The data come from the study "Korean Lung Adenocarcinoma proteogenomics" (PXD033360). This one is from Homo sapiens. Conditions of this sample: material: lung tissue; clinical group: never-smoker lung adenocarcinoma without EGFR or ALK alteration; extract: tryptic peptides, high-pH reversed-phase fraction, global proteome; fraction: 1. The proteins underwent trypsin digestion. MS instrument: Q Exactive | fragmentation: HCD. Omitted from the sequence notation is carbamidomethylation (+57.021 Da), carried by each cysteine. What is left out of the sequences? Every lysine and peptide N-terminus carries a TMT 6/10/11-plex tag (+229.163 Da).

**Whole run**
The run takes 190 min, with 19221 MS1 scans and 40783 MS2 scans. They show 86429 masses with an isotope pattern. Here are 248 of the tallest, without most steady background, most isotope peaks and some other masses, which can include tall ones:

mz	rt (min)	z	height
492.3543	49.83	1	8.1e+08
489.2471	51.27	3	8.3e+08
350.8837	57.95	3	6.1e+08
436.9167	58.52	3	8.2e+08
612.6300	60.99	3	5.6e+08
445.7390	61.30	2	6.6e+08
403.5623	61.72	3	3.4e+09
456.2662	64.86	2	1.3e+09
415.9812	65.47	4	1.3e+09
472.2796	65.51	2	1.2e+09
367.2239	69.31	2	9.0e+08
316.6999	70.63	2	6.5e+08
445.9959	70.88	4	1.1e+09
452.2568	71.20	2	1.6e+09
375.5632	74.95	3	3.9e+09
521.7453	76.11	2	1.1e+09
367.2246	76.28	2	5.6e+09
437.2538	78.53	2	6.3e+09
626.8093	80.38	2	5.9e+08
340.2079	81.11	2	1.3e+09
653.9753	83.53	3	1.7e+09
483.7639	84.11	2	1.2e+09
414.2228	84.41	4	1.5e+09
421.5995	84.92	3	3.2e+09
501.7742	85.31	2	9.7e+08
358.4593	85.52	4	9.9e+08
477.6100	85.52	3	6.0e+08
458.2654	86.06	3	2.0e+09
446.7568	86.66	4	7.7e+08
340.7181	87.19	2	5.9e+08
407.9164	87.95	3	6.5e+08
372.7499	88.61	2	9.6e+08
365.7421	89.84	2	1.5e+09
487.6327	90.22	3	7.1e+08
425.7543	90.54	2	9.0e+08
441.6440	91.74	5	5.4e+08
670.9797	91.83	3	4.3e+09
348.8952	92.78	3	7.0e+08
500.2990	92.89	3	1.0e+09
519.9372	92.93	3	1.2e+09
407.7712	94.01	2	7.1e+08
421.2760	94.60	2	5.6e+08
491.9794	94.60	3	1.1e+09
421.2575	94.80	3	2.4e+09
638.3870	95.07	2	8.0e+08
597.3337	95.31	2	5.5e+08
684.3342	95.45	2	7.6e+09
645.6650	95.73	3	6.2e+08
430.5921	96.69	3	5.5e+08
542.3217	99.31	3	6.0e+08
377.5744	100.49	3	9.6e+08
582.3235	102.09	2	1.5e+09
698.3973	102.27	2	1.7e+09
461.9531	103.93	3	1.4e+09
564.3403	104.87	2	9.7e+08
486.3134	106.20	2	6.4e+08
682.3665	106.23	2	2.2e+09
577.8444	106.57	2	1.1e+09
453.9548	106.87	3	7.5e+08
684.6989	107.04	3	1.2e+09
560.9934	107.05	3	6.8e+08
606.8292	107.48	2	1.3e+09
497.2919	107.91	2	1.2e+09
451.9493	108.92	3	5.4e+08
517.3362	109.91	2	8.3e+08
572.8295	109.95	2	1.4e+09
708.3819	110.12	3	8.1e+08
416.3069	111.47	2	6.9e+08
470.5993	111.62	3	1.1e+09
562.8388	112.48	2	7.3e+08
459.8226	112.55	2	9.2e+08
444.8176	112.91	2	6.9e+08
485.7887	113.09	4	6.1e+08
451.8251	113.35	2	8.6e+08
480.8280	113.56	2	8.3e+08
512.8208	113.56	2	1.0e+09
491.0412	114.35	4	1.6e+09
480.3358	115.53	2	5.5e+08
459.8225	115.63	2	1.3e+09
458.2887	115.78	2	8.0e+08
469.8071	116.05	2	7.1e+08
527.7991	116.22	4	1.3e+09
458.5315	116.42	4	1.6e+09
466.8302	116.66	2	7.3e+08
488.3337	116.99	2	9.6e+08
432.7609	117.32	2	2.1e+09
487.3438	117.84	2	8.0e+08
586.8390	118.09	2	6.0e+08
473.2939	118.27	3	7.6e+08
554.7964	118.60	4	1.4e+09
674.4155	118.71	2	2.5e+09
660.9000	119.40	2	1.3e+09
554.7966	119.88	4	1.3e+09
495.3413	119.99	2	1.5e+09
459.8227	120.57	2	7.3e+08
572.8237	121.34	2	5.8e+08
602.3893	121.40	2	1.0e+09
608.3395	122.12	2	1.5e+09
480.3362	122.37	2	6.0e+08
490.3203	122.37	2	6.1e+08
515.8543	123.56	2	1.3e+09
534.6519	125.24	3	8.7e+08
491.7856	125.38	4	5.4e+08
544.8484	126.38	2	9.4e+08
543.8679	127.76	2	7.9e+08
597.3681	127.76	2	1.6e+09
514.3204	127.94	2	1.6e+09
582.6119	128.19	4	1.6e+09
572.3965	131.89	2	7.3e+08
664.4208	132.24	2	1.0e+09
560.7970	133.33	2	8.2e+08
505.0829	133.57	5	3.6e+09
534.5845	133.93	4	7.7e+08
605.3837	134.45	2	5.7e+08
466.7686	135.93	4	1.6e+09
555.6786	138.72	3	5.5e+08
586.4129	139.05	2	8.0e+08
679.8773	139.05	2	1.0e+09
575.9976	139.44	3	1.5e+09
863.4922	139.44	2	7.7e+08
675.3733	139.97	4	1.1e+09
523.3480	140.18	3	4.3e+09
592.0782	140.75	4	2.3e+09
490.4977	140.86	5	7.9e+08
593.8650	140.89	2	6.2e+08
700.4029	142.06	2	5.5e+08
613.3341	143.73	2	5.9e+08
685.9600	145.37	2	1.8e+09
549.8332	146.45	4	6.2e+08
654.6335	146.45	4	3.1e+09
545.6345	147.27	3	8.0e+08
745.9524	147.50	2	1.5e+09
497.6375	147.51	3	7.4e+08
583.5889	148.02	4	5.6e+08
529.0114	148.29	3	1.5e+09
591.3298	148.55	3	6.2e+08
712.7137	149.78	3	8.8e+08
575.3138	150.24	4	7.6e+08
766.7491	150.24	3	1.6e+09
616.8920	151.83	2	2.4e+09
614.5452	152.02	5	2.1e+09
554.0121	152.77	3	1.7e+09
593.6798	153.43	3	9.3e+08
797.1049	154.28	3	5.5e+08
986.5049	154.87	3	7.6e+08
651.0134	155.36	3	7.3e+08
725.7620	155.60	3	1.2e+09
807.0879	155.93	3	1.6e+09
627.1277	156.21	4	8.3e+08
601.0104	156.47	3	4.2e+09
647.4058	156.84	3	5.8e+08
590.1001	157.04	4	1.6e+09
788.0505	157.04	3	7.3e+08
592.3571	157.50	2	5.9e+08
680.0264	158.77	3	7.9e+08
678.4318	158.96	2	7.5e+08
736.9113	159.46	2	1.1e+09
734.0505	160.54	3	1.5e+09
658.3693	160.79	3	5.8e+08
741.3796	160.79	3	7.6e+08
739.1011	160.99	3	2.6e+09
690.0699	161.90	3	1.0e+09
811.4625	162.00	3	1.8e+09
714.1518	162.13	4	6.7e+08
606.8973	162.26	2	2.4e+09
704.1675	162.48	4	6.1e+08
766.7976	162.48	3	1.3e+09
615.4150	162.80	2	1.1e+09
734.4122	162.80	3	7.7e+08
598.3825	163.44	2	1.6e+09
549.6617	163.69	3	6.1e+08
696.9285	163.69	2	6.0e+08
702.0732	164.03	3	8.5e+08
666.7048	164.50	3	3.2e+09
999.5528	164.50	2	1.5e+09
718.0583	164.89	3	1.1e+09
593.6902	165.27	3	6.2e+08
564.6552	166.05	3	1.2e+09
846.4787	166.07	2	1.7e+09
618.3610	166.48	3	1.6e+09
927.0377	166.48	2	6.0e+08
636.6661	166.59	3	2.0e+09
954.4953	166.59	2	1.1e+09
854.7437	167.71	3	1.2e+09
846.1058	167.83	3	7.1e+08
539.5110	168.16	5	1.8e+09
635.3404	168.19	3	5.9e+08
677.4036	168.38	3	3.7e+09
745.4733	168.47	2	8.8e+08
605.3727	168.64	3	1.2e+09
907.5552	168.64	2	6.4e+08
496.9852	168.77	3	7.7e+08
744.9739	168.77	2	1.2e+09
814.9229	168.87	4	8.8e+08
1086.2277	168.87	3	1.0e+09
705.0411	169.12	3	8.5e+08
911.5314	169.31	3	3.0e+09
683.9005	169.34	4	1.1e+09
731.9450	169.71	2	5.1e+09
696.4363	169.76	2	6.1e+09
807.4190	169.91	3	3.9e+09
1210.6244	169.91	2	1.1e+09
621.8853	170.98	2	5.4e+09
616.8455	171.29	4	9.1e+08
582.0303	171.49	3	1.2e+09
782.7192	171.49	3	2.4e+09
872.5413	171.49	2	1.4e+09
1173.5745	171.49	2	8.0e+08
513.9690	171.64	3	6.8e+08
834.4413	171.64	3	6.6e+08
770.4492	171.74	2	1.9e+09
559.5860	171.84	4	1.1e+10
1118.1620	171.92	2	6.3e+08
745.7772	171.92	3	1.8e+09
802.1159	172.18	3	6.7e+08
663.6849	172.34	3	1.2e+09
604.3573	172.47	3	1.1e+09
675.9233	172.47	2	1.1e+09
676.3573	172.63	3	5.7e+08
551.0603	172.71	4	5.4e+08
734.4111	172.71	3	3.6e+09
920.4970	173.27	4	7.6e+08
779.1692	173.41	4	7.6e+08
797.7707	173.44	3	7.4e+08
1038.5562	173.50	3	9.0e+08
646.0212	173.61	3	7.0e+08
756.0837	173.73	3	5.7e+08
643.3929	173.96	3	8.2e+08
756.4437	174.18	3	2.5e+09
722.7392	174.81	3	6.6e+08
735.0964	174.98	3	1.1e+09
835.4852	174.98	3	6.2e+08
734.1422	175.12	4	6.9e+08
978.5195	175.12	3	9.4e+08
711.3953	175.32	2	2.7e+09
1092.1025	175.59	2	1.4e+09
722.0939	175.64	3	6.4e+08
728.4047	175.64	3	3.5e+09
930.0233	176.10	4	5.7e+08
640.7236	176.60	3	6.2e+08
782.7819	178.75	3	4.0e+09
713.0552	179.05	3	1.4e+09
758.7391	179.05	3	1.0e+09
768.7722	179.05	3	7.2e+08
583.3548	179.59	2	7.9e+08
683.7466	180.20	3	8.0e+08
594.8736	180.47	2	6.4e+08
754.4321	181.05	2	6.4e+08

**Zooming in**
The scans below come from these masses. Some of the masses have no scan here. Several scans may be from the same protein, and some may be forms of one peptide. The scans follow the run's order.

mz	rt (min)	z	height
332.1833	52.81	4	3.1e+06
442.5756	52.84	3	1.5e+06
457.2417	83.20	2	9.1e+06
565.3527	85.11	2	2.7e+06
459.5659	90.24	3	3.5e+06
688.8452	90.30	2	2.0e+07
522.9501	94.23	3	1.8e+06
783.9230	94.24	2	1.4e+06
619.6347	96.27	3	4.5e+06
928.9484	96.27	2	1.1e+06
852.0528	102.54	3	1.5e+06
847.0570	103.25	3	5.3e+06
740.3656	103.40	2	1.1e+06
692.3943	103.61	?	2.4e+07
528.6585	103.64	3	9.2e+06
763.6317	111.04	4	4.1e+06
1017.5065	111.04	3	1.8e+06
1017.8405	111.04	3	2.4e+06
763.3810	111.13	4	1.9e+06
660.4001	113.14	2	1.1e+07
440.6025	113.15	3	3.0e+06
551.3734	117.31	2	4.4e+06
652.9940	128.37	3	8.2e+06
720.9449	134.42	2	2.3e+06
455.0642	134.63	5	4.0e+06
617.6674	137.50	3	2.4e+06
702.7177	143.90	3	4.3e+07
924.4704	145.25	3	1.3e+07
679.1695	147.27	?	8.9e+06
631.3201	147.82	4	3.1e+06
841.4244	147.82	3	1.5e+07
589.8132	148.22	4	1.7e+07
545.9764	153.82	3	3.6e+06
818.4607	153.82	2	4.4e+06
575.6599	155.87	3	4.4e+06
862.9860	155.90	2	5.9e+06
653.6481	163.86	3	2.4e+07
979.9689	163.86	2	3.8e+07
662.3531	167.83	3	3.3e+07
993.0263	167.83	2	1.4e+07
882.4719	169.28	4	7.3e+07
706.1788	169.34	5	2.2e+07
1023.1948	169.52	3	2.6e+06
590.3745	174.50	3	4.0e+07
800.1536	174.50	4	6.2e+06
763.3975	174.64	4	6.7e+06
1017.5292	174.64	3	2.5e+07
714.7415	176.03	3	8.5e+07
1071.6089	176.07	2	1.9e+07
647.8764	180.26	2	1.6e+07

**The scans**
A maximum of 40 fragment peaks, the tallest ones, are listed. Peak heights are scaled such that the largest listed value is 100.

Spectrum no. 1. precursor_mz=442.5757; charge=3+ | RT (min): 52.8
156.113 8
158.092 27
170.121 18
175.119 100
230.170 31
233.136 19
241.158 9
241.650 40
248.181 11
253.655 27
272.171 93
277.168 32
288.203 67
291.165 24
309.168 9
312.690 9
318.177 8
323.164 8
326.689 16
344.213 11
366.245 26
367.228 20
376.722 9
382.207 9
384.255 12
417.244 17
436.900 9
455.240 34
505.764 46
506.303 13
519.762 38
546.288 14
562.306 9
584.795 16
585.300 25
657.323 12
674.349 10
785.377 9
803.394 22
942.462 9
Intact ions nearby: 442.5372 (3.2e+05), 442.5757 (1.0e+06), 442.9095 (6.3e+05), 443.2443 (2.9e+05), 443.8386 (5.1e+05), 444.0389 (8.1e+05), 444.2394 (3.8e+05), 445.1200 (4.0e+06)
Identified fragments:
ion	m/z
y1-NH3	158.09
y1	175.12
whole tag	230.17
b2-NH3++	253.66
y2	288.20
b3-NH3++	318.18
b3++	326.69
b1	367.23
b4-NH3++	382.21
y3	417.24
p-NH3+++	436.90
b5++	455.24
b2-NH3	506.30
b6++	519.76
y4	546.29
y5-NH3	657.32
y5	674.35
y6-H2O	785.38
y6	803.39
y7-NH3	942.46
Top hit: HREQEELR
Confidence: 0.99
Other contenders: none in contention

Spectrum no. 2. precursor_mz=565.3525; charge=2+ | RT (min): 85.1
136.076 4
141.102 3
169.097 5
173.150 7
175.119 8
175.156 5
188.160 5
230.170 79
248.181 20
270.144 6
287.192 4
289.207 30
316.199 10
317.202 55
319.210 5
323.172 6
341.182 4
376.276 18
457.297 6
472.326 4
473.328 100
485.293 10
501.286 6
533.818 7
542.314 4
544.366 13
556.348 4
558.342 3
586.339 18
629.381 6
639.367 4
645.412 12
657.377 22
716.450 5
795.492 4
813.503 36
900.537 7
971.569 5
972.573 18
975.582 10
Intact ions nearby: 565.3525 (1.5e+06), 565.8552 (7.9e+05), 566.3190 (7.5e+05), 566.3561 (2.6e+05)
Identified fragments:
ion	m/z
int(PA-CO)	141.10
int(PA)	169.10
whole tag	230.17
int(PAT)	270.14
a1	289.21
b1	317.20
int(PATA)	341.18
y1	376.28
a3	457.30
y2	473.33
b3	485.29
y3	544.37
p-H2O++	556.35
a4	558.34
b4	586.34
a5	629.38
b5-H2O	639.37
y4	645.41
b5	657.38
y5	716.45
y6-H2O	795.49
y6	813.50
Top hit: SPATAPK
Confidence: 0.99
Other contenders: none in contention

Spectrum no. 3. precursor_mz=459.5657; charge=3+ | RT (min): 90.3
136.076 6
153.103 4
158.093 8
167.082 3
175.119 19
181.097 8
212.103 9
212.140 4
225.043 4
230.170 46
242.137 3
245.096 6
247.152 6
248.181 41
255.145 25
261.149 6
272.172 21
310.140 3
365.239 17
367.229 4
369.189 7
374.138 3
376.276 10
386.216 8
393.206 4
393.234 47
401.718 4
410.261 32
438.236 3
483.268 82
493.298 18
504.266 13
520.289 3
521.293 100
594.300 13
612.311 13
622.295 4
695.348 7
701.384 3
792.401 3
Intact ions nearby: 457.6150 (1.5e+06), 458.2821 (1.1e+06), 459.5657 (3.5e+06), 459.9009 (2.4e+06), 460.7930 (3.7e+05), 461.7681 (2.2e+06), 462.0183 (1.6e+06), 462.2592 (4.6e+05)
Identified fragments:
ion	m/z
immonium Y	136.08
y1-NH3	158.09
y1	175.12
int(PN)	212.10
whole tag	230.17
y4++	242.14
int(PM[Oxidation])	245.10
y2-NH3	255.15
y2	272.17
a1	365.24
y3-NH3	369.19
int(PM[Oxidation]E)	374.14
y3	386.22
b1	393.23
p-CH4SO+++	438.24
y4	483.27
a2	493.30
b2-NH3	504.27
b2	521.29
y5-H2O	594.30
y5	612.31
y6-CH4SO	695.35
b4-CH4SO	701.38
y7-CH4SO	792.40
Top hit: YQPM[Oxidation]EPNPR
Confidence: 0.99
Other contenders: none in contention

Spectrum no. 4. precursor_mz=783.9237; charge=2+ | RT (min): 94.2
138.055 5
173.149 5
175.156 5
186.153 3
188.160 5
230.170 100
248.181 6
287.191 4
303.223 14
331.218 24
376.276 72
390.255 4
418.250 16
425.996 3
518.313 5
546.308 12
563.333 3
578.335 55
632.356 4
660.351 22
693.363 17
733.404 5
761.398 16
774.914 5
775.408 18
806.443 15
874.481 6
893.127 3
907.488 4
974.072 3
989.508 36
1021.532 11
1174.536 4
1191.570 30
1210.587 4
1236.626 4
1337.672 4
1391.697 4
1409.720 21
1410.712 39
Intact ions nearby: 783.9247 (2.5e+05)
Identified fragments:
ion	m/z
whole tag	230.17
a1	303.22
b1	331.22
y1	376.28
a2	390.26
b2	418.25
a3	518.31
b3	546.31
y3	578.34
a4	632.36
b4	660.35
y4	693.36
a5	733.40
b5	761.40
p-H2O++	774.91
p-NH3++	775.41
y5	806.44
b6	874.48
y6	907.49
b7	989.51
y7	1021.53
b9-NH3	1174.54
b9	1191.57
y9	1236.63
Top hit: TSQNTLDSDK
Confidence: 0.99
Other contenders: none in contention

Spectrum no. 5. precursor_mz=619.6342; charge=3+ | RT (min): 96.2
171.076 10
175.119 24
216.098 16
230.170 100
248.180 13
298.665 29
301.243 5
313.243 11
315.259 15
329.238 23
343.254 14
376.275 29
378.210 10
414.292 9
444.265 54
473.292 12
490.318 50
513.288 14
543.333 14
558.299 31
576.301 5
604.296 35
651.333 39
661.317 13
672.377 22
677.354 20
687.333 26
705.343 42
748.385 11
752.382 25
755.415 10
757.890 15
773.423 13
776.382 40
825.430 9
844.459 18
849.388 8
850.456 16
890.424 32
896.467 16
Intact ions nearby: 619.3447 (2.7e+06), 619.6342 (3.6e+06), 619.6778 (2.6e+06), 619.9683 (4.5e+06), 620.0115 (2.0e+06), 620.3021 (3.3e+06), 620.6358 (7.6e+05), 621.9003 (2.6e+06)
Identified fragments:
ion	m/z
int(NT)	216.10
whole tag	230.17
a1	301.24
b1	329.24
y1	376.28
b2	444.27
y2-H2O	473.29
a3	576.30
b3	604.30
y3	651.33
b4-H2O	687.33
b4	705.34
a5	748.39
y4	752.38
b5	776.38
b6	890.42
Top hit: VDCTANTNTCN[Deamidated]K
Confidence: 0.85
Other contenders: none in contention

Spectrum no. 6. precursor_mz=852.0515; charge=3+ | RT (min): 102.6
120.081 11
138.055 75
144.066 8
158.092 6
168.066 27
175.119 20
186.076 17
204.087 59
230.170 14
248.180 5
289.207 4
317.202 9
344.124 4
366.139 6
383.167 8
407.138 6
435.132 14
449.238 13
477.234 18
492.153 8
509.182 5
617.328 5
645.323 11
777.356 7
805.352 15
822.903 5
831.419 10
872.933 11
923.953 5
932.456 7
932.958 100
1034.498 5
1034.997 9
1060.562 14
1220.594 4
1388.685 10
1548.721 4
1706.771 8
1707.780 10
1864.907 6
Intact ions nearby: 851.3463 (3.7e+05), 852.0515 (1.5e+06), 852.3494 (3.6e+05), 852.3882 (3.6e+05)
Identified fragments:
ion	m/z
oxonium HexNAc fragment	138.06
oxonium HexNAc fragment	144.07
y1-NH3	158.09
oxonium HexNAc-2H2O	168.07
y1	175.12
oxonium HexNAc-H2O	186.08
oxonium HexNAc	204.09
whole tag	230.17
a1	289.21
b1	317.20
oxonium HexHexNAc	366.14
a2	449.24
b2	477.23
a4	617.33
b4	645.32
a5	777.36
b5	805.35
Y0++	831.42
Y1++	932.96
Y2++	1034.50
Y2++ 13C	1035.00
Y1	1864.91
Top hit: SCPACPGSN[Glycan:HexNAc2Hex3]ITIR
Confidence: 0.90
Other contenders: none in contention

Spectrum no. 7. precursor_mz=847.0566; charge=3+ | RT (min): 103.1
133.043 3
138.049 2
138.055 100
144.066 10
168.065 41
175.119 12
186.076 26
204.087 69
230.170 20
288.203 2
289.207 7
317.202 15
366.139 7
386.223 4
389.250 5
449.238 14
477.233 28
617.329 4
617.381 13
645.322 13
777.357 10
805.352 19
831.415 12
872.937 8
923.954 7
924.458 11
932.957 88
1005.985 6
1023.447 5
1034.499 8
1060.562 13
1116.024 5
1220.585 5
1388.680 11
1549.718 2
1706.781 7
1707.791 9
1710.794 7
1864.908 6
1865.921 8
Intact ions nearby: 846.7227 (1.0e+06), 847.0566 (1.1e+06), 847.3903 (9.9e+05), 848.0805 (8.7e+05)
Identified fragments:
ion	m/z
immonium C(cam)	133.04
oxonium HexNAc fragment	138.06
oxonium HexNAc fragment	144.07
oxonium HexNAc-2H2O	168.07
y1	175.12
oxonium HexNAc-H2O	186.08
oxonium HexNAc	204.09
whole tag	230.17
y2	288.20
a1	289.21
b1	317.20
oxonium HexHexNAc	366.14
y3	389.25
a2	449.24
b2	477.23
a4	617.33
b4	645.32
a5	777.36
b5	805.35
Y0++	831.42
Y1++	932.96
Y1+Fuc++	1005.99
Y2++	1034.50
Y1	1864.91
Y1 13C	1865.92
Top hit: SCPACPGSN[Glycan:HexNAc2Hex2Fuc1]ITIR as its M+1 isotope
Confidence: 0.90
Other contenders: none in contention

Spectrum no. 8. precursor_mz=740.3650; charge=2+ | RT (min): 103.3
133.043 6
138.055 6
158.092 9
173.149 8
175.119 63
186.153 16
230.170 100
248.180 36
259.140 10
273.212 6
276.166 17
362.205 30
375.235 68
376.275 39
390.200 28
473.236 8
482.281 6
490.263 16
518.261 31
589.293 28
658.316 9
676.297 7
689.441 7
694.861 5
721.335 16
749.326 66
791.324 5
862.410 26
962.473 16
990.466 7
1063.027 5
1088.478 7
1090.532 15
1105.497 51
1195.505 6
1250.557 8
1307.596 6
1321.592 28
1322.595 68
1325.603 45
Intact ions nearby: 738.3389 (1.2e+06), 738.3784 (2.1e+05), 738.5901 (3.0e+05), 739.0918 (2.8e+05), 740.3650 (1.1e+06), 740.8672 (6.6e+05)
Identified fragments:
ion	m/z
immonium C(cam)	133.04
y1-NH3	158.09
y1	175.12
whole tag	230.17
y2-NH3	259.14
y2	276.17
a1	362.21
y3	375.24
b1	390.20
y4-NH3	473.24
y4	490.26
b2	518.26
b3	589.29
a4	721.34
b4	749.33
b5	862.41
y8	962.47
b6	990.47
b7-NH3	1088.48
y9	1090.53
b7	1105.50
Top hit: CQACLQDVTR
Confidence: 0.99
Other contenders: none in contention

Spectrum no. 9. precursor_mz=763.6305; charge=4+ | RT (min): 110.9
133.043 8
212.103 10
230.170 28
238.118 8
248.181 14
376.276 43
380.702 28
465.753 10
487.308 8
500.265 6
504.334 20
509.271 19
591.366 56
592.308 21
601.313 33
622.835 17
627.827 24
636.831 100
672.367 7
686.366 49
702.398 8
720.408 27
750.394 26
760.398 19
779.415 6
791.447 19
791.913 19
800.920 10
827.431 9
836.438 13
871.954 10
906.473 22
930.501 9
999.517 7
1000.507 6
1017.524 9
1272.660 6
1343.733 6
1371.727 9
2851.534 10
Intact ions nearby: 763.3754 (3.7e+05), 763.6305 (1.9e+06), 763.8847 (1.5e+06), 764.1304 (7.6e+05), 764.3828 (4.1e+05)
Identified fragments:
ion	m/z
immonium C(cam)	133.04
whole tag	230.17
y1	376.28
b4++	380.70
b6++	465.75
y2-NH3	487.31
b7-H2O++	500.27
y2	504.33
b7++	509.27
y3	591.37
b9-H2O++	592.31
b9++	601.31
b10-H2O++	627.83
b10++	636.83
b11++	686.37
y4-H2O	702.40
y4	720.41
b12++	750.39
b4	760.40
y5	791.45
b13-H2O++	791.91
b13++	800.92
b14-H2O++	827.43
b14++	836.44
b15++	871.95
y6	906.47
b6	930.50
b7-H2O	999.52
b7-NH3	1000.51
b10	1272.66
a11	1343.73
b11	1371.73
Top hit: RCVDAVSPSAVQTAACNQDAESQK as its M+1 isotope
Confidence: 0.90
Other contenders: none in contention

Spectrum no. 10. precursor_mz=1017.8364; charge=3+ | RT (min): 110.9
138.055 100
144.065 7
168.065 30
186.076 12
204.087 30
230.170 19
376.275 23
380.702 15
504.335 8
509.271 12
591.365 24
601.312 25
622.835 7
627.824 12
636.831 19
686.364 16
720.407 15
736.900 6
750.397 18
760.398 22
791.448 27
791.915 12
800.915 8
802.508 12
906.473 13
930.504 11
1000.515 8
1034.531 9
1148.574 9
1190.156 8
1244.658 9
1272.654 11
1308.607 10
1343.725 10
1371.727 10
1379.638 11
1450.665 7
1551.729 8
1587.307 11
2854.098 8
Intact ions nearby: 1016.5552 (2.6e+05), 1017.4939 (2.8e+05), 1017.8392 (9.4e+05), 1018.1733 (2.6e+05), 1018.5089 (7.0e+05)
Identified fragments:
ion	m/z
whole tag	230.17
y1	376.28
b4++	380.70
y2	504.34
b7++	509.27
y3	591.37
b9++	601.31
b10-H2O++	627.82
b10++	636.83
b11++	686.36
y4	720.41
b12++	750.40
b4	760.40
y5	791.45
b13-H2O++	791.92
b13++	800.92
y6	906.47
b6	930.50
b7-NH3	1000.52
y7	1034.53
y8	1148.57
a10	1244.66
b10	1272.65
y9	1308.61
a11	1343.73
b11	1371.73
y10	1379.64
y11	1450.67
y12	1551.73
Top hit: RCVDAVSPSAVQTAACNQDAESQK as its M+1 isotope
Confidence: 0.99
Other contenders: none in contention

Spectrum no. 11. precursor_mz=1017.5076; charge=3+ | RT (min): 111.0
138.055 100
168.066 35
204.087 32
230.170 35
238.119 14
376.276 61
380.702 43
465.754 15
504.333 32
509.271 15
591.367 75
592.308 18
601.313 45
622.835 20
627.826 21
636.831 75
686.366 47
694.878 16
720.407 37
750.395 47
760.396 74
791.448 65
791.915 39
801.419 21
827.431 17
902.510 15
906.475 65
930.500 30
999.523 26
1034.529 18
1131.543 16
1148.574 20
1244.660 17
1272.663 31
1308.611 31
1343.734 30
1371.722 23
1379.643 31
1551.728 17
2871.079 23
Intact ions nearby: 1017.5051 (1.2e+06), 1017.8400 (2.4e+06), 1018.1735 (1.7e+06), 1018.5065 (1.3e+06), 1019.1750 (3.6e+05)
Identified fragments:
ion	m/z
whole tag	230.17
y1	376.28
b4++	380.70
b6++	465.75
y2	504.33
b7++	509.27
y3	591.37
b9-H2O++	592.31
b9++	601.31
b10-H2O++	627.83
b10++	636.83
b11++	686.37
y4	720.41
b12++	750.40
b4	760.40
y5	791.45
b13-H2O++	791.92
b14-H2O++	827.43
a6	902.51
y6	906.48
b6	930.50
b7-H2O	999.52
y7	1034.53
y8-NH3	1131.54
y8	1148.57
a10	1244.66
b10	1272.66
y9	1308.61
a11	1343.73
b11	1371.72
y10	1379.64
y12	1551.73
Top hit: RCVDAVSPSAVQTAACNQDAESQK
Confidence: 0.99
Other contenders: none in contention

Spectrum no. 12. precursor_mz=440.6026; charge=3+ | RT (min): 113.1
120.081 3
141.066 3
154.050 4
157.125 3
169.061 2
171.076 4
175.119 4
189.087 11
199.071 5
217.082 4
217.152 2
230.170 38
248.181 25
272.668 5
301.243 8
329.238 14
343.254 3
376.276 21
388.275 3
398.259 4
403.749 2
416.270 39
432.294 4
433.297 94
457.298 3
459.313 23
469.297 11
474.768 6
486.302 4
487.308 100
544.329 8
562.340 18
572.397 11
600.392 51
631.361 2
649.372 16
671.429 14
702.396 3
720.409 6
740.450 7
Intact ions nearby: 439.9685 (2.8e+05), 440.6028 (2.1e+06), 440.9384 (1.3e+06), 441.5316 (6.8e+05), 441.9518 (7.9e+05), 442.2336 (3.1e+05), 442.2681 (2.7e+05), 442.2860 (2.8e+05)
Identified fragments:
ion	m/z
int(SE-CO)	189.09
int(SE-H2O)	199.07
int(SE)	217.08
y2++	217.15
whole tag	230.17
y3-H2O++	272.67
a1	301.24
b1	329.24
y1	376.28
a2	388.28
b2-H2O	398.26
b2	416.27
y2	433.30
a3	459.31
b3-H2O	469.30
b3	487.31
y3-H2O	544.33
y3	562.34
a4	572.40
b4	600.39
y4-H2O	631.36
y4	649.37
b5	671.43
y5-H2O	702.40
y5	720.41
b6-H2O	740.45
Top hit: VSAIASEGK
Confidence: 0.99
Other contenders: none in contention

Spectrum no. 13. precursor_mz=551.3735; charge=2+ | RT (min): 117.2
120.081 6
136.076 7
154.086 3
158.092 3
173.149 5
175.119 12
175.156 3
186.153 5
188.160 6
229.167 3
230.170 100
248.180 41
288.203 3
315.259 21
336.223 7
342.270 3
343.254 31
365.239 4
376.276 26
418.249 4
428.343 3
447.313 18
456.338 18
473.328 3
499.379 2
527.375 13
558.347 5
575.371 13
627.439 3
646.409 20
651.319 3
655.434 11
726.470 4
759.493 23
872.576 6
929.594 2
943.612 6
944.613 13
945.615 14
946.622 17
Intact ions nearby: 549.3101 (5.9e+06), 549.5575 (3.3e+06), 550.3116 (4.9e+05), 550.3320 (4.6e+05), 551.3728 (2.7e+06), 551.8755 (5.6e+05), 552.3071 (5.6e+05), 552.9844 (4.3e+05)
Identified fragments:
ion	m/z
whole tag	230.17
a1	315.26
b1	343.25
y1	376.28
a2	428.34
b2	456.34
a3	499.38
b3	527.38
y4-NH3	558.35
y4	575.37
y5	646.41
b6	726.47
y6	759.49
Top hit: LLAAAGK
Confidence: 0.45
Other contenders: LLAAGAK, 0.40
Two adjacent residues could be the other way round.

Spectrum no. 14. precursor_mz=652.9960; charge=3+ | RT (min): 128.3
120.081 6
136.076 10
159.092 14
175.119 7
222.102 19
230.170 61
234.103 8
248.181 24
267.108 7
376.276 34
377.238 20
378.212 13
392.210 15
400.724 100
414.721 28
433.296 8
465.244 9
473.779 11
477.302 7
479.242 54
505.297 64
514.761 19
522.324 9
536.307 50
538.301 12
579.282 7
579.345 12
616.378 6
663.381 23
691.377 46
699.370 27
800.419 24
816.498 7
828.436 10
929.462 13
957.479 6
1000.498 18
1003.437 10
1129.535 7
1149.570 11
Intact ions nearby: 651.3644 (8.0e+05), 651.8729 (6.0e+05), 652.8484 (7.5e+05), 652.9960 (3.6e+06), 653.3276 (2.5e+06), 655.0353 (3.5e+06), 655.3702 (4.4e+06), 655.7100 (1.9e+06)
Identified fragments:
ion	m/z
immonium F	120.08
immonium Y	136.08
immonium W	159.09
whole tag	230.17
int(HE)	267.11
y1	376.28
b1	377.24
b4++	414.72
a2	477.30
b5++	479.24
b2	505.30
b6++	514.76
y2	536.31
b7++	579.28
a3	663.38
b3	691.38
y3	699.37
y4	800.42
b4	828.44
y5	929.46
b5	957.48
y6	1000.50
y7	1129.54
Top hit: FQWHEAETYCK
Confidence: 0.99
Other contenders: none in contention

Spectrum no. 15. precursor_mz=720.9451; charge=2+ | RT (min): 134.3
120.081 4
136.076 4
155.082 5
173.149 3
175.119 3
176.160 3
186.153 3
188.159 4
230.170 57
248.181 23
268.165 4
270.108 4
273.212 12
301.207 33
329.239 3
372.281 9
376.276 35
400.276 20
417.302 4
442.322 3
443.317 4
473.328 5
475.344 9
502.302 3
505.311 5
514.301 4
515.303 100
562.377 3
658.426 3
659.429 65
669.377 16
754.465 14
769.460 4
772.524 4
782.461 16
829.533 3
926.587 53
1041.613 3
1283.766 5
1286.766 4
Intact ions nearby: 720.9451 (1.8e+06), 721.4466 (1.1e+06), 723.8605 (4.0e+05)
Identified fragments:
ion	m/z
int(PG)	155.08
whole tag	230.17
int(PGL)	268.17
int(DPG)	270.11
a1	273.21
b1	301.21
a2	372.28
y1	376.28
b2	400.28
y2	475.34
b3	515.30
y3	562.38
y4	659.43
b5	669.38
a6	754.47
b6	782.46
y6	829.53
y7	926.59
y8	1041.61
Top hit: AVDPGLPSVK
Confidence: 0.99
Other contenders: none in contention

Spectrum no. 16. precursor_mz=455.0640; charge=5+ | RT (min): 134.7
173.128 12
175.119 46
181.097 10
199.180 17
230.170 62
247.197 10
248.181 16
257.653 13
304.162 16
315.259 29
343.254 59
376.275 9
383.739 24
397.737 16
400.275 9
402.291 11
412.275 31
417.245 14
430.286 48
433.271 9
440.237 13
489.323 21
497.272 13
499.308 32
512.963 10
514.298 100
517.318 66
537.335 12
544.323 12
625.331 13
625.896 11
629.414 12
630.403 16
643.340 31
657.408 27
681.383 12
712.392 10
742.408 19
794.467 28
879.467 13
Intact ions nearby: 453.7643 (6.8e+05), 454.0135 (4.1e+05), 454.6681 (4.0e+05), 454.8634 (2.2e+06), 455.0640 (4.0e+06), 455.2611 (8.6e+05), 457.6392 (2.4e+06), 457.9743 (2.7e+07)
Identified fragments:
ion	m/z
y1	175.12
whole tag	230.17
y2	304.16
b2	400.28
y3	417.25
b3	537.34
Top hit: GLHQSIEEFRAKIER
Confidence: 0.40
Other contenders: none in contention

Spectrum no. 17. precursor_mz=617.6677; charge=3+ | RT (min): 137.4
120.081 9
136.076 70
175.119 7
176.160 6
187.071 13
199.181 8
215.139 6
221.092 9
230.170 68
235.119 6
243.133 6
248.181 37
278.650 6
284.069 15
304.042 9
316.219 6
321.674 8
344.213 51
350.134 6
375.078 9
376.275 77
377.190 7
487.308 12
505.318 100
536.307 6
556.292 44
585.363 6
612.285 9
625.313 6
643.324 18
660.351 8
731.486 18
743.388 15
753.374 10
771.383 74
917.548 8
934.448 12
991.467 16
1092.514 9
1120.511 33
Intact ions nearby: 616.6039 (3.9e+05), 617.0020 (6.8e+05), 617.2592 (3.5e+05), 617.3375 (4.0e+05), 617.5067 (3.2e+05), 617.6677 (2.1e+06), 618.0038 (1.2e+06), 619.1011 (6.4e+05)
Identified fragments:
ion	m/z
immonium Y	136.08
int(GE)	187.07
int(EL-CO)	215.14
int(YG)	221.09
whole tag	230.17
int(EL)	243.13
a1	316.22
b1	344.21
int(YGE)	350.13
y1	376.28
y2-H2O	487.31
y2	505.32
b3	556.29
b4-H2O	625.31
b4	643.32
y4	731.49
a5	743.39
b5-H2O	753.37
b5	771.38
y6	917.55
b6	934.45
b7	991.47
a8	1092.51
b8	1120.51
Top hit: NPDSQYGELIEK
Confidence: 0.99
Other contenders: none in contention

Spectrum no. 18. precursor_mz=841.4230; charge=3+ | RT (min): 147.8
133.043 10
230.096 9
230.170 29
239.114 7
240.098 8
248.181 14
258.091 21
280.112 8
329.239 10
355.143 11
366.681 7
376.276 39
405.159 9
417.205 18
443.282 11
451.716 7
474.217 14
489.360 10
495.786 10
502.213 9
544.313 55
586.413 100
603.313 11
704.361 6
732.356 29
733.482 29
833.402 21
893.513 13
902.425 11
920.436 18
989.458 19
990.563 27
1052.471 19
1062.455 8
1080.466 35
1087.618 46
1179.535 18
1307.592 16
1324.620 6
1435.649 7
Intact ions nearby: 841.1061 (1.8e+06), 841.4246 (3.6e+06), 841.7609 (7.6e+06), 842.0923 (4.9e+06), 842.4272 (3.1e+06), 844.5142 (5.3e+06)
Identified fragments:
ion	m/z
immonium C(cam)	133.04
int(PC-CO)	230.10
whole tag	230.17
int(PC)	258.09
b1	329.24
int(PPC)	355.14
y1	376.28
int(PCF)	405.16
b2	443.28
y2	489.36
y6++	495.79
int(PPCF)	502.21
y7++	544.31
y3	586.41
b3	603.31
a4	704.36
b4	732.36
y4	733.48
b5	833.40
y5	893.51
b6-H2O	902.43
b6	920.44
y6	990.56
a7	1052.47
b7-H2O	1062.46
b7	1080.47
y7	1087.62
b8	1179.54
b9	1307.59
b10	1435.65
Top hit: VNCETSCVQQPPCFPLK
Confidence: 0.99
Other contenders: none in contention

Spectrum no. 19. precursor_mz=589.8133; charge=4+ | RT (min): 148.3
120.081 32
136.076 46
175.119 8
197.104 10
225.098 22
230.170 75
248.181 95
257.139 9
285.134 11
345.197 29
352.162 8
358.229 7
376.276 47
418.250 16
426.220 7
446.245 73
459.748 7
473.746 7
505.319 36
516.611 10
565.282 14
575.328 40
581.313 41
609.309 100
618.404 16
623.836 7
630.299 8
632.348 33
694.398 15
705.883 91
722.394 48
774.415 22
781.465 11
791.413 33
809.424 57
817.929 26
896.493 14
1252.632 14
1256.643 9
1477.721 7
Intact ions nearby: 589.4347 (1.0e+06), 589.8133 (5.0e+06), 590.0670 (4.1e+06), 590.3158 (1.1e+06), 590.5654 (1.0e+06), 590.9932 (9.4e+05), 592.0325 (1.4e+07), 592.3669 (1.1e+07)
Identified fragments:
ion	m/z
immonium F	120.08
immonium Y	136.08
int(SH-CO)	197.10
int(SH)	225.10
whole tag	230.17
int(HF-CO)	257.14
int(HF)	285.13
b1	345.20
y1	376.28
a2	418.25
b2	446.25
b6++	473.75
y2	505.32
y10+++	516.61
y7++	575.33
a3	581.31
b3	609.31
y3	618.40
y8-NH3++	623.84
y8++	632.35
a4	694.40
y9++	705.88
b4	722.39
y10++	774.42
y4	781.47
b5-H2O	791.41
b5	809.42
y11++	817.93
y5	896.49
Top hit: DTYLSHFNPRDYLEK
Confidence: 0.99
Other contenders: none in contention

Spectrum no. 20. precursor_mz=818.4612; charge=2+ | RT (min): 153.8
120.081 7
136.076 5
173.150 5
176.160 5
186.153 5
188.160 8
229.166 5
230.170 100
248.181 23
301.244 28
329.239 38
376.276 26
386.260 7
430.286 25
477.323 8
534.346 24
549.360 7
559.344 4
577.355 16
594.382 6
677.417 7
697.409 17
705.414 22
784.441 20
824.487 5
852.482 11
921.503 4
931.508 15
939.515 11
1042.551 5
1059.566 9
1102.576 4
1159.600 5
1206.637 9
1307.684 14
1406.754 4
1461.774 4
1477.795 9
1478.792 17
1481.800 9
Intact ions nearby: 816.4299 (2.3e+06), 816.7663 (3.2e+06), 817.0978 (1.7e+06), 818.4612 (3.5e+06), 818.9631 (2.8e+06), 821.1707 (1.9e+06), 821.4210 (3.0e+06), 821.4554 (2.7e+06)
Identified fragments:
ion	m/z
immonium F	120.08
immonium Y	136.08
whole tag	230.17
a1	301.24
b1	329.24
y1	376.28
b2	430.29
y2	477.32
y3	534.35
a3	549.36
b3-H2O	559.34
b3	577.36
a4	677.42
y4	697.41
b4	705.41
y5	784.44
a5	824.49
b5	852.48
b6-H2O	921.50
y6	931.51
b6	939.52
y7-NH3	1042.55
y7	1059.57
b7	1102.58
b8	1159.60
y8	1206.64
y9	1307.68
Top hit: VTFQFSYGTK
Confidence: 0.99
Other contenders: none in contention

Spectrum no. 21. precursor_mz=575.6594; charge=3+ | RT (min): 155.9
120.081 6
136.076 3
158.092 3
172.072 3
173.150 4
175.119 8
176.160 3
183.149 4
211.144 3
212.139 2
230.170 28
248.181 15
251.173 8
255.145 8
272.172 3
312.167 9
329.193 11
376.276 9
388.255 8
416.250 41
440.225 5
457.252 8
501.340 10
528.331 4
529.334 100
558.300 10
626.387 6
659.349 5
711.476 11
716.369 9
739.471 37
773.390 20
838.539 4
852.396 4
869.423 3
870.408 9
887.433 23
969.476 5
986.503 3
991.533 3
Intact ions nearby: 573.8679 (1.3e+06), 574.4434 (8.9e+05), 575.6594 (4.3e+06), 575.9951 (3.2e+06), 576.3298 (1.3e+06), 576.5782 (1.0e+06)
Identified fragments:
ion	m/z
y1-NH3	158.09
int(NG)	172.07
y1	175.12
int(IP-CO)	183.15
int(IP)	211.14
whole tag	230.17
y2-NH3	255.15
y2	272.17
y3-NH3	312.17
y3	329.19
a1	388.26
b1	416.25
y4-NH3	440.23
y4	457.25
a2	501.34
b2	529.33
y5	558.30
b3	626.39
y6	659.35
a4	711.48
y7	716.37
b4	739.47
y8	773.39
b5	838.54
y9-H2O	869.42
y9-NH3	870.41
y9	887.43
y10-NH3	969.48
y10	986.50
Top hit: WIPLVNGGTTQGPR
Confidence: 0.99
Other contenders: none in contention

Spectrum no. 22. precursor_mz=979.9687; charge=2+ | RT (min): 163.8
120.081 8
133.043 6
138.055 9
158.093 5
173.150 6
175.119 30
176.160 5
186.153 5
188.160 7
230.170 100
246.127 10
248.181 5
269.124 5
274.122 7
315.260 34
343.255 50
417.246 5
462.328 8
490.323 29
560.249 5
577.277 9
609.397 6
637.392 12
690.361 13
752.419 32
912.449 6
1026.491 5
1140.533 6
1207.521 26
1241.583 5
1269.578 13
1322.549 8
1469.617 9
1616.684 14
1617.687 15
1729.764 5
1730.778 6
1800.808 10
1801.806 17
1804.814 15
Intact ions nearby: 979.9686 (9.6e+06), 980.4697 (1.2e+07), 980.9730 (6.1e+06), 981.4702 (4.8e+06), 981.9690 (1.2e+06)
Identified fragments:
ion	m/z
immonium F	120.08
immonium C(cam)	133.04
y1-NH3	158.09
y1	175.12
whole tag	230.17
int(IC-CO)	246.13
int(IC)	274.12
a1	315.26
b1	343.26
y3	417.25
a2	462.33
b2	490.32
y4-NH3	560.25
y4	577.28
a3	609.40
b3	637.39
y5	690.36
b4	752.42
b5	912.45
b6	1026.49
b7	1140.53
y9	1207.52
a8	1241.58
b8	1269.58
y10	1322.55
y11	1469.62
y12	1616.68
y12 13C	1617.69
Top hit: LFFDCNNEICIER
Confidence: 0.99
Other contenders: none in contention

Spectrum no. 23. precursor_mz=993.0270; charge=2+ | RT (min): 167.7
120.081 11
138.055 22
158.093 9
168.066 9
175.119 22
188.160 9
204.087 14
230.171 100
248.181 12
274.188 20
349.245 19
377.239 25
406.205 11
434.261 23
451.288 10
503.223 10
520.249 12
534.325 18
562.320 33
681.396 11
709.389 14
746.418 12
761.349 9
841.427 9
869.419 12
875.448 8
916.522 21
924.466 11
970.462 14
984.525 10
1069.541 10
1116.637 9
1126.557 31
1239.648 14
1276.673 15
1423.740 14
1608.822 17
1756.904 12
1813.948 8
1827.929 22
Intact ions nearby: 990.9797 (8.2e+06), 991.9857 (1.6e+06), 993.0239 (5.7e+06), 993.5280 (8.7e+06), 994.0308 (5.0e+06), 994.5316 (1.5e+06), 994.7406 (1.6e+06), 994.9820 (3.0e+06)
Identified fragments:
ion	m/z
immonium F	120.08
y1-NH3	158.09
y1	175.12
whole tag	230.17
a1	349.25
b1	377.24
y4	406.21
b2	434.26
y5-NH3	503.22
y5	520.25
a3	534.33
b3	562.32
a4	681.40
b4	709.39
y7	746.42
a5	841.43
b5	869.42
y9	916.52
b6	970.46
p-NH3++	984.53
b7	1069.54
y11	1116.64
b8	1126.56
b9	1239.65
y12	1276.67
y13	1423.74
y15	1608.82
Top hit: FGQFCTVGILINSGSR
Confidence: 0.99
Other contenders: none in contention

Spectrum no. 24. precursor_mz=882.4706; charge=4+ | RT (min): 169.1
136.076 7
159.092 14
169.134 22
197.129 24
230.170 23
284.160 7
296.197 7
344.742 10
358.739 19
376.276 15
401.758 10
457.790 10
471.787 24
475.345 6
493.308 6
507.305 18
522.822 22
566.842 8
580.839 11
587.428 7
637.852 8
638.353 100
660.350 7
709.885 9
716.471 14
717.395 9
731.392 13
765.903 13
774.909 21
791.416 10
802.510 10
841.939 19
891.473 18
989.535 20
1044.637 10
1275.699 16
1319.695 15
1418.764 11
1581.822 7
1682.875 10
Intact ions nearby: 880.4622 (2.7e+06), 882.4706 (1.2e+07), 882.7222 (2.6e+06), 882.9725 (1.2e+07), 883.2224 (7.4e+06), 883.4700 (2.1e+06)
Identified fragments:
ion	m/z
immonium Y	136.08
immonium W	159.09
int(PV-CO)	169.13
int(PV)	197.13
whole tag	230.17
int(SPV)	284.16
int(PVV)	296.20
b2++	358.74
y1	376.28
y5++	401.76
b4++	471.79
y2	475.35
b5++	507.31
y7++	522.82
b6++	580.84
b1	587.43
b7++	638.35
y9++	660.35
y10++	709.89
b2	716.47
b8++	731.39
b9-H2O++	765.90
b9++	774.91
y11++	791.42
y5	802.51
y12++	841.94
y13++	891.47
y15++	989.54
y7	1044.64
b7	1275.70
y9	1319.70
y10	1418.76
y11	1581.82
y12	1682.88
Top hit: KEPEAFDWSPVVTYVCDLEGNRVK as its M+1 isotope
Confidence: 0.99
Other contenders: none in contention

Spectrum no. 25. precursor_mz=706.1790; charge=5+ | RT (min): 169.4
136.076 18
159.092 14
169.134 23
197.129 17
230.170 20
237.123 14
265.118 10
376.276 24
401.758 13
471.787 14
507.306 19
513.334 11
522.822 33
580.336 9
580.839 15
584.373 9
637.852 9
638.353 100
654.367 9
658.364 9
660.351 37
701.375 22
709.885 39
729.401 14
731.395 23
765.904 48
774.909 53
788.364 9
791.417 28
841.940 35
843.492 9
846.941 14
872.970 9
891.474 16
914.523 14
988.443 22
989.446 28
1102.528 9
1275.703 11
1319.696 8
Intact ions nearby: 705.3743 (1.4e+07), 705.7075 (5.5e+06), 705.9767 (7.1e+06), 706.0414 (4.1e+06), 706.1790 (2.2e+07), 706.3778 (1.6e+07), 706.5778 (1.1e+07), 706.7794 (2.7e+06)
Identified fragments:
ion	m/z
immonium Y	136.08
immonium W	159.09
int(PV-CO)	169.13
int(PV)	197.13
whole tag	230.17
int(TY-CO)	237.12
int(TY)	265.12
y1	376.28
y5++	401.76
b4++	471.79
b5++	507.31
y7++	522.82
y8++	580.34
b6++	580.84
b7++	638.35
y9++	660.35
y10-NH3++	701.38
y10++	709.89
b8++	731.40
b9-H2O++	765.90
b9++	774.91
y11++	791.42
y12++	841.94
b11++	872.97
y13++	891.47
y6-NH3	914.52
b7	1275.70
y9	1319.70
Top hit: KEPEAFDWSPVVTYVCDLEGNRVK as its M+1 isotope
Confidence: 0.99
Other contenders: none in contention

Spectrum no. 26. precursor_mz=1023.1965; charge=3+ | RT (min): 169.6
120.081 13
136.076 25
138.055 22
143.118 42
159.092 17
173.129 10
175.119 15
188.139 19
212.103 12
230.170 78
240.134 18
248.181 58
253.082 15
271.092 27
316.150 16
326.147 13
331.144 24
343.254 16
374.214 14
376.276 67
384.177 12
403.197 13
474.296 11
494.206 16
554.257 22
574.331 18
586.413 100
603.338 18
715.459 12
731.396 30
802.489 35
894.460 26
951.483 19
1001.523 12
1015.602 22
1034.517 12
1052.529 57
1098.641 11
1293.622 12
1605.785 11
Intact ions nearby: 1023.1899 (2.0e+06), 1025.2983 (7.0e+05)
Identified fragments:
ion	m/z
immonium Y	136.08
immonium W	159.09
int(PN)	212.10
whole tag	230.17
int(VSE)	316.15
int(PNN)	326.15
b1	343.25
y1	376.28
b2	474.30
int(PNNID)	554.26
y3	586.41
b3	603.34
y4	715.46
b4	731.40
y5	802.49
b5	894.46
b6	951.48
p-CH4SO+++	1001.52
y8	1015.60
b7-H2O	1034.52
b7	1052.53
y9-CH4SO	1098.64
b12	1605.79
Top hit: LMEQYGTPNNIDIWM[Oxidation]GGVSEPLK as its M+1 isotope
Confidence: 0.95
Other contenders: LMEQYGTPNNIDIW[Oxidation]MGGVSEPLK as its M+1 isotope, 0.05
The fragments leave the site open.

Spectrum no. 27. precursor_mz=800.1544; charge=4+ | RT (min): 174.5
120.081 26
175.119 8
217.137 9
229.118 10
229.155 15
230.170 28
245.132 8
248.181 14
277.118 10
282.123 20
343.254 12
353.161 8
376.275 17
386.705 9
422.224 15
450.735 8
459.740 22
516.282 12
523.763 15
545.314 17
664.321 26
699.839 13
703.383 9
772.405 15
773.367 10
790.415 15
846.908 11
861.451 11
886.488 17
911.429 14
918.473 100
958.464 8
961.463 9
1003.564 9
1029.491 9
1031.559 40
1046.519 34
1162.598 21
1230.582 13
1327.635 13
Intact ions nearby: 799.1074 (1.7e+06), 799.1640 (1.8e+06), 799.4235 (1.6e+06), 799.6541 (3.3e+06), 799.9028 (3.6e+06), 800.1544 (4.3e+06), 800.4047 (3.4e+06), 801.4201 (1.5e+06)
Identified fragments:
ion	m/z
immonium F	120.08
y1	175.12
int(LM-CO)	217.14
int(VE)	229.12
whole tag	230.17
int(LM)	245.13
int(EF)	277.12
b1	343.25
y6++	523.76
b3	545.31
b5	703.38
b6-H2O	772.41
b6	790.42
b7	861.45
y5	886.49
b8	918.47
a9	1003.56
y6-NH3	1029.49
b9	1031.56
y6	1046.52
b10	1162.60
Top hit: ISDTGSAGLMLVEFFAPWCGHCKR
Confidence: 0.90
Other contenders: none in contention

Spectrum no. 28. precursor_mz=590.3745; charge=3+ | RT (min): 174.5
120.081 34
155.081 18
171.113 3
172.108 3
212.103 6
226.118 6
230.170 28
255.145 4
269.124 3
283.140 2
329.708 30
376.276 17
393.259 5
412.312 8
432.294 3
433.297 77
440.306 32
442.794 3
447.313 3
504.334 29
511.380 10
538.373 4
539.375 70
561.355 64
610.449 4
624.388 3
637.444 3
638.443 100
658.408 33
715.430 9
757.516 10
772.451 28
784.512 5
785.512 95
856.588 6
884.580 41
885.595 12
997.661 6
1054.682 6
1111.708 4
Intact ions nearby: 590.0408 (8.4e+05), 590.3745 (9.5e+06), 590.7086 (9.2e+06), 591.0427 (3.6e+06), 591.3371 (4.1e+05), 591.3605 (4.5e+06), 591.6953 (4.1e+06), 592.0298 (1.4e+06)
Identified fragments:
ion	m/z
immonium F	120.08
int(GP)	155.08
int(LG)	171.11
int(GGP)	212.10
int(PGA)	226.12
whole tag	230.17
int(GGPG)	269.12
int(GPGA)	283.14
y5++	329.71
y1	376.28
a2	412.31
y2	433.30
b2	440.31
y3	504.33
a3	511.38
b3	539.38
y4	561.36
a4	610.45
b4	638.44
y5	658.41
y6	715.43
a5	757.52
y7	772.45
b5	785.51
a6	856.59
b6	884.58
b7	997.66
b8	1054.68
b9	1111.71
Top hit: PLVVFVLGGPGAGK
Confidence: 0.99
Other contenders: none in contention

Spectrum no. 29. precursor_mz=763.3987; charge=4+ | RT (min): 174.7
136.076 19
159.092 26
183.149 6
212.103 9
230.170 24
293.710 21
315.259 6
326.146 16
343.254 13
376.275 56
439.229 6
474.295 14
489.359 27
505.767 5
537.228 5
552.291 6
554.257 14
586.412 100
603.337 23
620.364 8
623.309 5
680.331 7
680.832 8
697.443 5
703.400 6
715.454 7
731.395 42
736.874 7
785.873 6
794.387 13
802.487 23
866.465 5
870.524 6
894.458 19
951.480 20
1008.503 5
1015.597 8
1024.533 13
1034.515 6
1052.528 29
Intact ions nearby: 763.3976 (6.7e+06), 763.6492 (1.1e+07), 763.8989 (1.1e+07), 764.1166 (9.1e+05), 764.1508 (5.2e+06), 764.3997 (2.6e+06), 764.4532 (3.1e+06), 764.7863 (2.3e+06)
Identified fragments:
ion	m/z
immonium Y	136.08
immonium W	159.09
int(PN)	212.10
whole tag	230.17
y3++	293.71
a1	315.26
int(PNN)	326.15
b1	343.25
y1	376.28
int(PNNI)	439.23
b2	474.30
y2	489.36
int(PNNID)	554.26
y3	586.41
b3	603.34
y4-H2O	697.44
a4	703.40
y4	715.45
b4	731.40
y5	802.49
a5	866.47
b5	894.46
b6	951.48
y8	1015.60
a7	1024.53
b7-H2O	1034.52
b7	1052.53
Top hit: LMEQYGTPNNIDIWMGGVSEPLK
Confidence: 0.99
Other contenders: none in contention

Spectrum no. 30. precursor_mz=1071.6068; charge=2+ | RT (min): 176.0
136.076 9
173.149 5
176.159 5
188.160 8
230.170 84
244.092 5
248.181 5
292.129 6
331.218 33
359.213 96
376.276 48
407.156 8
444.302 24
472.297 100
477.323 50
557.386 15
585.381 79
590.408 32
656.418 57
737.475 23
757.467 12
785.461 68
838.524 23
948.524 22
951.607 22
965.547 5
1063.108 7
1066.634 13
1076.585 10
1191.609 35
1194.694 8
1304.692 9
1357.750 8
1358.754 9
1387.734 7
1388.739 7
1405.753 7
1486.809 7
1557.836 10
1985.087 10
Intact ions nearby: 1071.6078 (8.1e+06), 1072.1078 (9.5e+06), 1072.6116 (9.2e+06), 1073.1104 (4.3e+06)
Identified fragments:
ion	m/z
immonium Y	136.08
whole tag	230.17
int(QD)	244.09
int(YQ)	292.13
a1	331.22
b1	359.21
y1	376.28
int(YQD)	407.16
a2	444.30
b2	472.30
y2	477.32
a3	557.39
b3	585.38
y3	590.41
b4	656.42
y4	737.48
a5	757.47
b5	785.46
y5	838.52
b6	948.52
y6	951.61
y7	1066.63
b7	1076.59
b8	1191.61
y8	1194.69
b9	1304.69
y9	1357.75
y9 13C	1358.75
b10-H2O	1387.73
b10-H2O 13C	1388.74
b10	1405.75
y10	1486.81
y11	1557.84
Top hit: ELLAEYQDLTFLTK
Confidence: 0.99
Other contenders: none in contention

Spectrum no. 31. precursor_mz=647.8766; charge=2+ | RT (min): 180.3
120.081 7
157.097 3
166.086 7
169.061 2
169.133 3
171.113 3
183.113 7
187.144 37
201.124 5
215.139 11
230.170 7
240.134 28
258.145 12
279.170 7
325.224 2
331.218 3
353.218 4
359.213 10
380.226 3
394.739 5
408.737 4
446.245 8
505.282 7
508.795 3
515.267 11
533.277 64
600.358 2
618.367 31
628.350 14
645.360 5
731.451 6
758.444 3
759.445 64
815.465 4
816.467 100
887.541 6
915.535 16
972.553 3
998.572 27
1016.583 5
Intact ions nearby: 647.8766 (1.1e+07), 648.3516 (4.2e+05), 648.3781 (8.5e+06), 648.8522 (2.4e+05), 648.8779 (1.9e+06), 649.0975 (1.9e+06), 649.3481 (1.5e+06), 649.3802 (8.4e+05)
Identified fragments:
ion	m/z
immonium F	120.08
int(GV)	157.10
y1	166.09
int(IG)	171.11
int(SI-H2O)	183.11
int(TL-CO)	187.14
int(SI)	201.12
int(TL)	215.14
whole tag	230.17
int(GVT-H2O)	240.13
int(GVT)	258.15
y2	279.17
a1	331.22
b1	359.21
b2	446.25
a3	505.28
b3-H2O	515.27
b3	533.28
b4-H2O	628.35
a5	731.45
b5	759.45
b6	816.47
a7	887.54
b7	915.54
b8-H2O	998.57
b8	1016.58
Top hit: ESSIIGVTLF
Confidence: 0.99
Other contenders: none in contention

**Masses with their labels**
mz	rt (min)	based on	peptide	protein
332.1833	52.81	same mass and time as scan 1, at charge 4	HREQEELR	PSPC1
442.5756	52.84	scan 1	HREQEELR	PSPC1
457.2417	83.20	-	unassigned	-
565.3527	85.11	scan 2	SPATAPK	ARHGAP1
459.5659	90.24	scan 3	YQPM[Oxidation]EPNPR	MPO
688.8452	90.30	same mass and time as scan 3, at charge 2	YQPM[Oxidation]EPNPR	MPO
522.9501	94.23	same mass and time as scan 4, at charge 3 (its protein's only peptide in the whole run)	TSQNTLDSDK	TRIO (rests on one peptide)
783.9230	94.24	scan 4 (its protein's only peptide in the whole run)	TSQNTLDSDK	TRIO (rests on one peptide)
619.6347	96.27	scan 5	VDCTANTNTCN[Deamidated]K	PDIA3
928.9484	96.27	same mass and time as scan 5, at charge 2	VDCTANTNTCN[Deamidated]K	PDIA3
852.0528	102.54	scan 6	SCPACPGSN[Glycan:HexNAc2Hex3]ITIR	MPO
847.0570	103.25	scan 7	SCPACPGSN[Glycan:HexNAc2Hex2Fuc1]ITIR as its M+1 isotope	MPO
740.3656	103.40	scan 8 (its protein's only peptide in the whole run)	CQACLQDVTR	TNFAIP3 (rests on one peptide)
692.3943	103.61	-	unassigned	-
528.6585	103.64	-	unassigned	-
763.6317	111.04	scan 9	RCVDAVSPSAVQTAACNQDAESQK as its M+1 isotope	MRC1
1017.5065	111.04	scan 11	RCVDAVSPSAVQTAACNQDAESQK	MRC1
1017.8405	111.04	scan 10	RCVDAVSPSAVQTAACNQDAESQK as its M+1 isotope	MRC1
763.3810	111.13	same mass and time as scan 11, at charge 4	RCVDAVSPSAVQTAACNQDAESQK	MRC1
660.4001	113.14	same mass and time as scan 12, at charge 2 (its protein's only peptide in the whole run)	VSAIASEGK	NELFB (rests on one peptide)
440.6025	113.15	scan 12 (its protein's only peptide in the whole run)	VSAIASEGK	NELFB (rests on one peptide)
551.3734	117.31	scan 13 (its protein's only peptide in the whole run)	LLAAAGK (only a guess)	ANKRD30B (or a close relative), if the peptide is right (rests on one peptide)
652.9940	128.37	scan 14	FQWHEAETYCK	MRC1
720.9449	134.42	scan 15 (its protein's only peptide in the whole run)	AVDPGLPSVK	MBD1 (rests on one peptide)
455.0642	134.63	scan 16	GLHQSIEEFRAKIER (only a guess)	-
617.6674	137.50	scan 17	NPDSQYGELIEK	CMPK1
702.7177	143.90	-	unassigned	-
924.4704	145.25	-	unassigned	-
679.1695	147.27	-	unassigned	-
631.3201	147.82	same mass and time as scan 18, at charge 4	VNCETSCVQQPPCFPLK	MPO
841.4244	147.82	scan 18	VNCETSCVQQPPCFPLK	MPO
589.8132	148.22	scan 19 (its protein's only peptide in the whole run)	DTYLSHFNPRDYLEK	NNMT (rests on one peptide)
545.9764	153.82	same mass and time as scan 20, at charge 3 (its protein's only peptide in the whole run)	VTFQFSYGTK	SAMM50 (rests on one peptide)
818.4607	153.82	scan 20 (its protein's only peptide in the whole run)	VTFQFSYGTK	SAMM50 (rests on one peptide)
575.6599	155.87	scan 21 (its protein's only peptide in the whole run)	WIPLVNGGTTQGPR	RHOT2 (rests on one peptide)
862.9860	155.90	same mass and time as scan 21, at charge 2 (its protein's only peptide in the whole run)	WIPLVNGGTTQGPR	RHOT2 (rests on one peptide)
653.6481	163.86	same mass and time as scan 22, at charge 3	LFFDCNNEICIER	CMPK1
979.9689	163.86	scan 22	LFFDCNNEICIER	CMPK1
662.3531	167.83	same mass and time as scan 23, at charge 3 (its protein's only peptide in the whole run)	FGQFCTVGILINSGSR	PMPCA (rests on one peptide)
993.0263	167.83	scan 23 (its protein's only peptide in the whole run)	FGQFCTVGILINSGSR	PMPCA (rests on one peptide)
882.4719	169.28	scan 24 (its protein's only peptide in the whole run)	KEPEAFDWSPVVTYVCDLEGNRVK as its M+1 isotope	NNMT (rests on one peptide)
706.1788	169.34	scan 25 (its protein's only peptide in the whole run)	KEPEAFDWSPVVTYVCDLEGNRVK as its M+1 isotope	NNMT (rests on one peptide)
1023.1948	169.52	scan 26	LMEQYGTPNNIDIWM[Oxidation]GGVSEPLK as its M+1 isotope (site uncertain)	MPO
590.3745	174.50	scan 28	PLVVFVLGGPGAGK	CMPK1
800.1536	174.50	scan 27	ISDTGSAGLMLVEFFAPWCGHCKR	PDIA3
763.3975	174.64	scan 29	LMEQYGTPNNIDIWMGGVSEPLK	MPO
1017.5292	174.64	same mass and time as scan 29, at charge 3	LMEQYGTPNNIDIWMGGVSEPLK	MPO
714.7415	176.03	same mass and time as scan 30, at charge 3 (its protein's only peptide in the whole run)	ELLAEYQDLTFLTK	CIB1 (rests on one peptide)
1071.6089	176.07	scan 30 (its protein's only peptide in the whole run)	ELLAEYQDLTFLTK	CIB1 (rests on one peptide)
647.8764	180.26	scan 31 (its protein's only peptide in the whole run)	ESSIIGVTLF	CRYZ (rests on one peptide)

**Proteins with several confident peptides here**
- Scans 3, 6, 7, 18, 26 and 29: 4 peptides of Myeloperoxidase (MPO, P05164). These scans cover residues 279-295, 315-327, 516-524 and 630-652 of its 745 residues.
- Scans 5 and 27: 2 peptides of Protein disulfide-isomerase A3 (PDIA3, P30101). These scans cover residues 39-62 and 83-94 of its 505 residues.
- Scans 9, 10, 11 and 14: 2 peptides of Macrophage mannose receptor 1 (MRC1, P22897). These scans cover residues 34-57 and 1114-1124 of its 1456 residues.
- Scans 17, 22 and 28: 3 peptides of UMP-CMP kinase (CMPK1, P30085). These scans cover residues 3-16, 44-55 and 118-130 of its 196 residues.
- Scans 19, 24 and 25: 2 peptides of Nicotinamide N-methyltransferase (NNMT, P40261). These scans cover residues 9-23 and 100-123 of its 264 residues.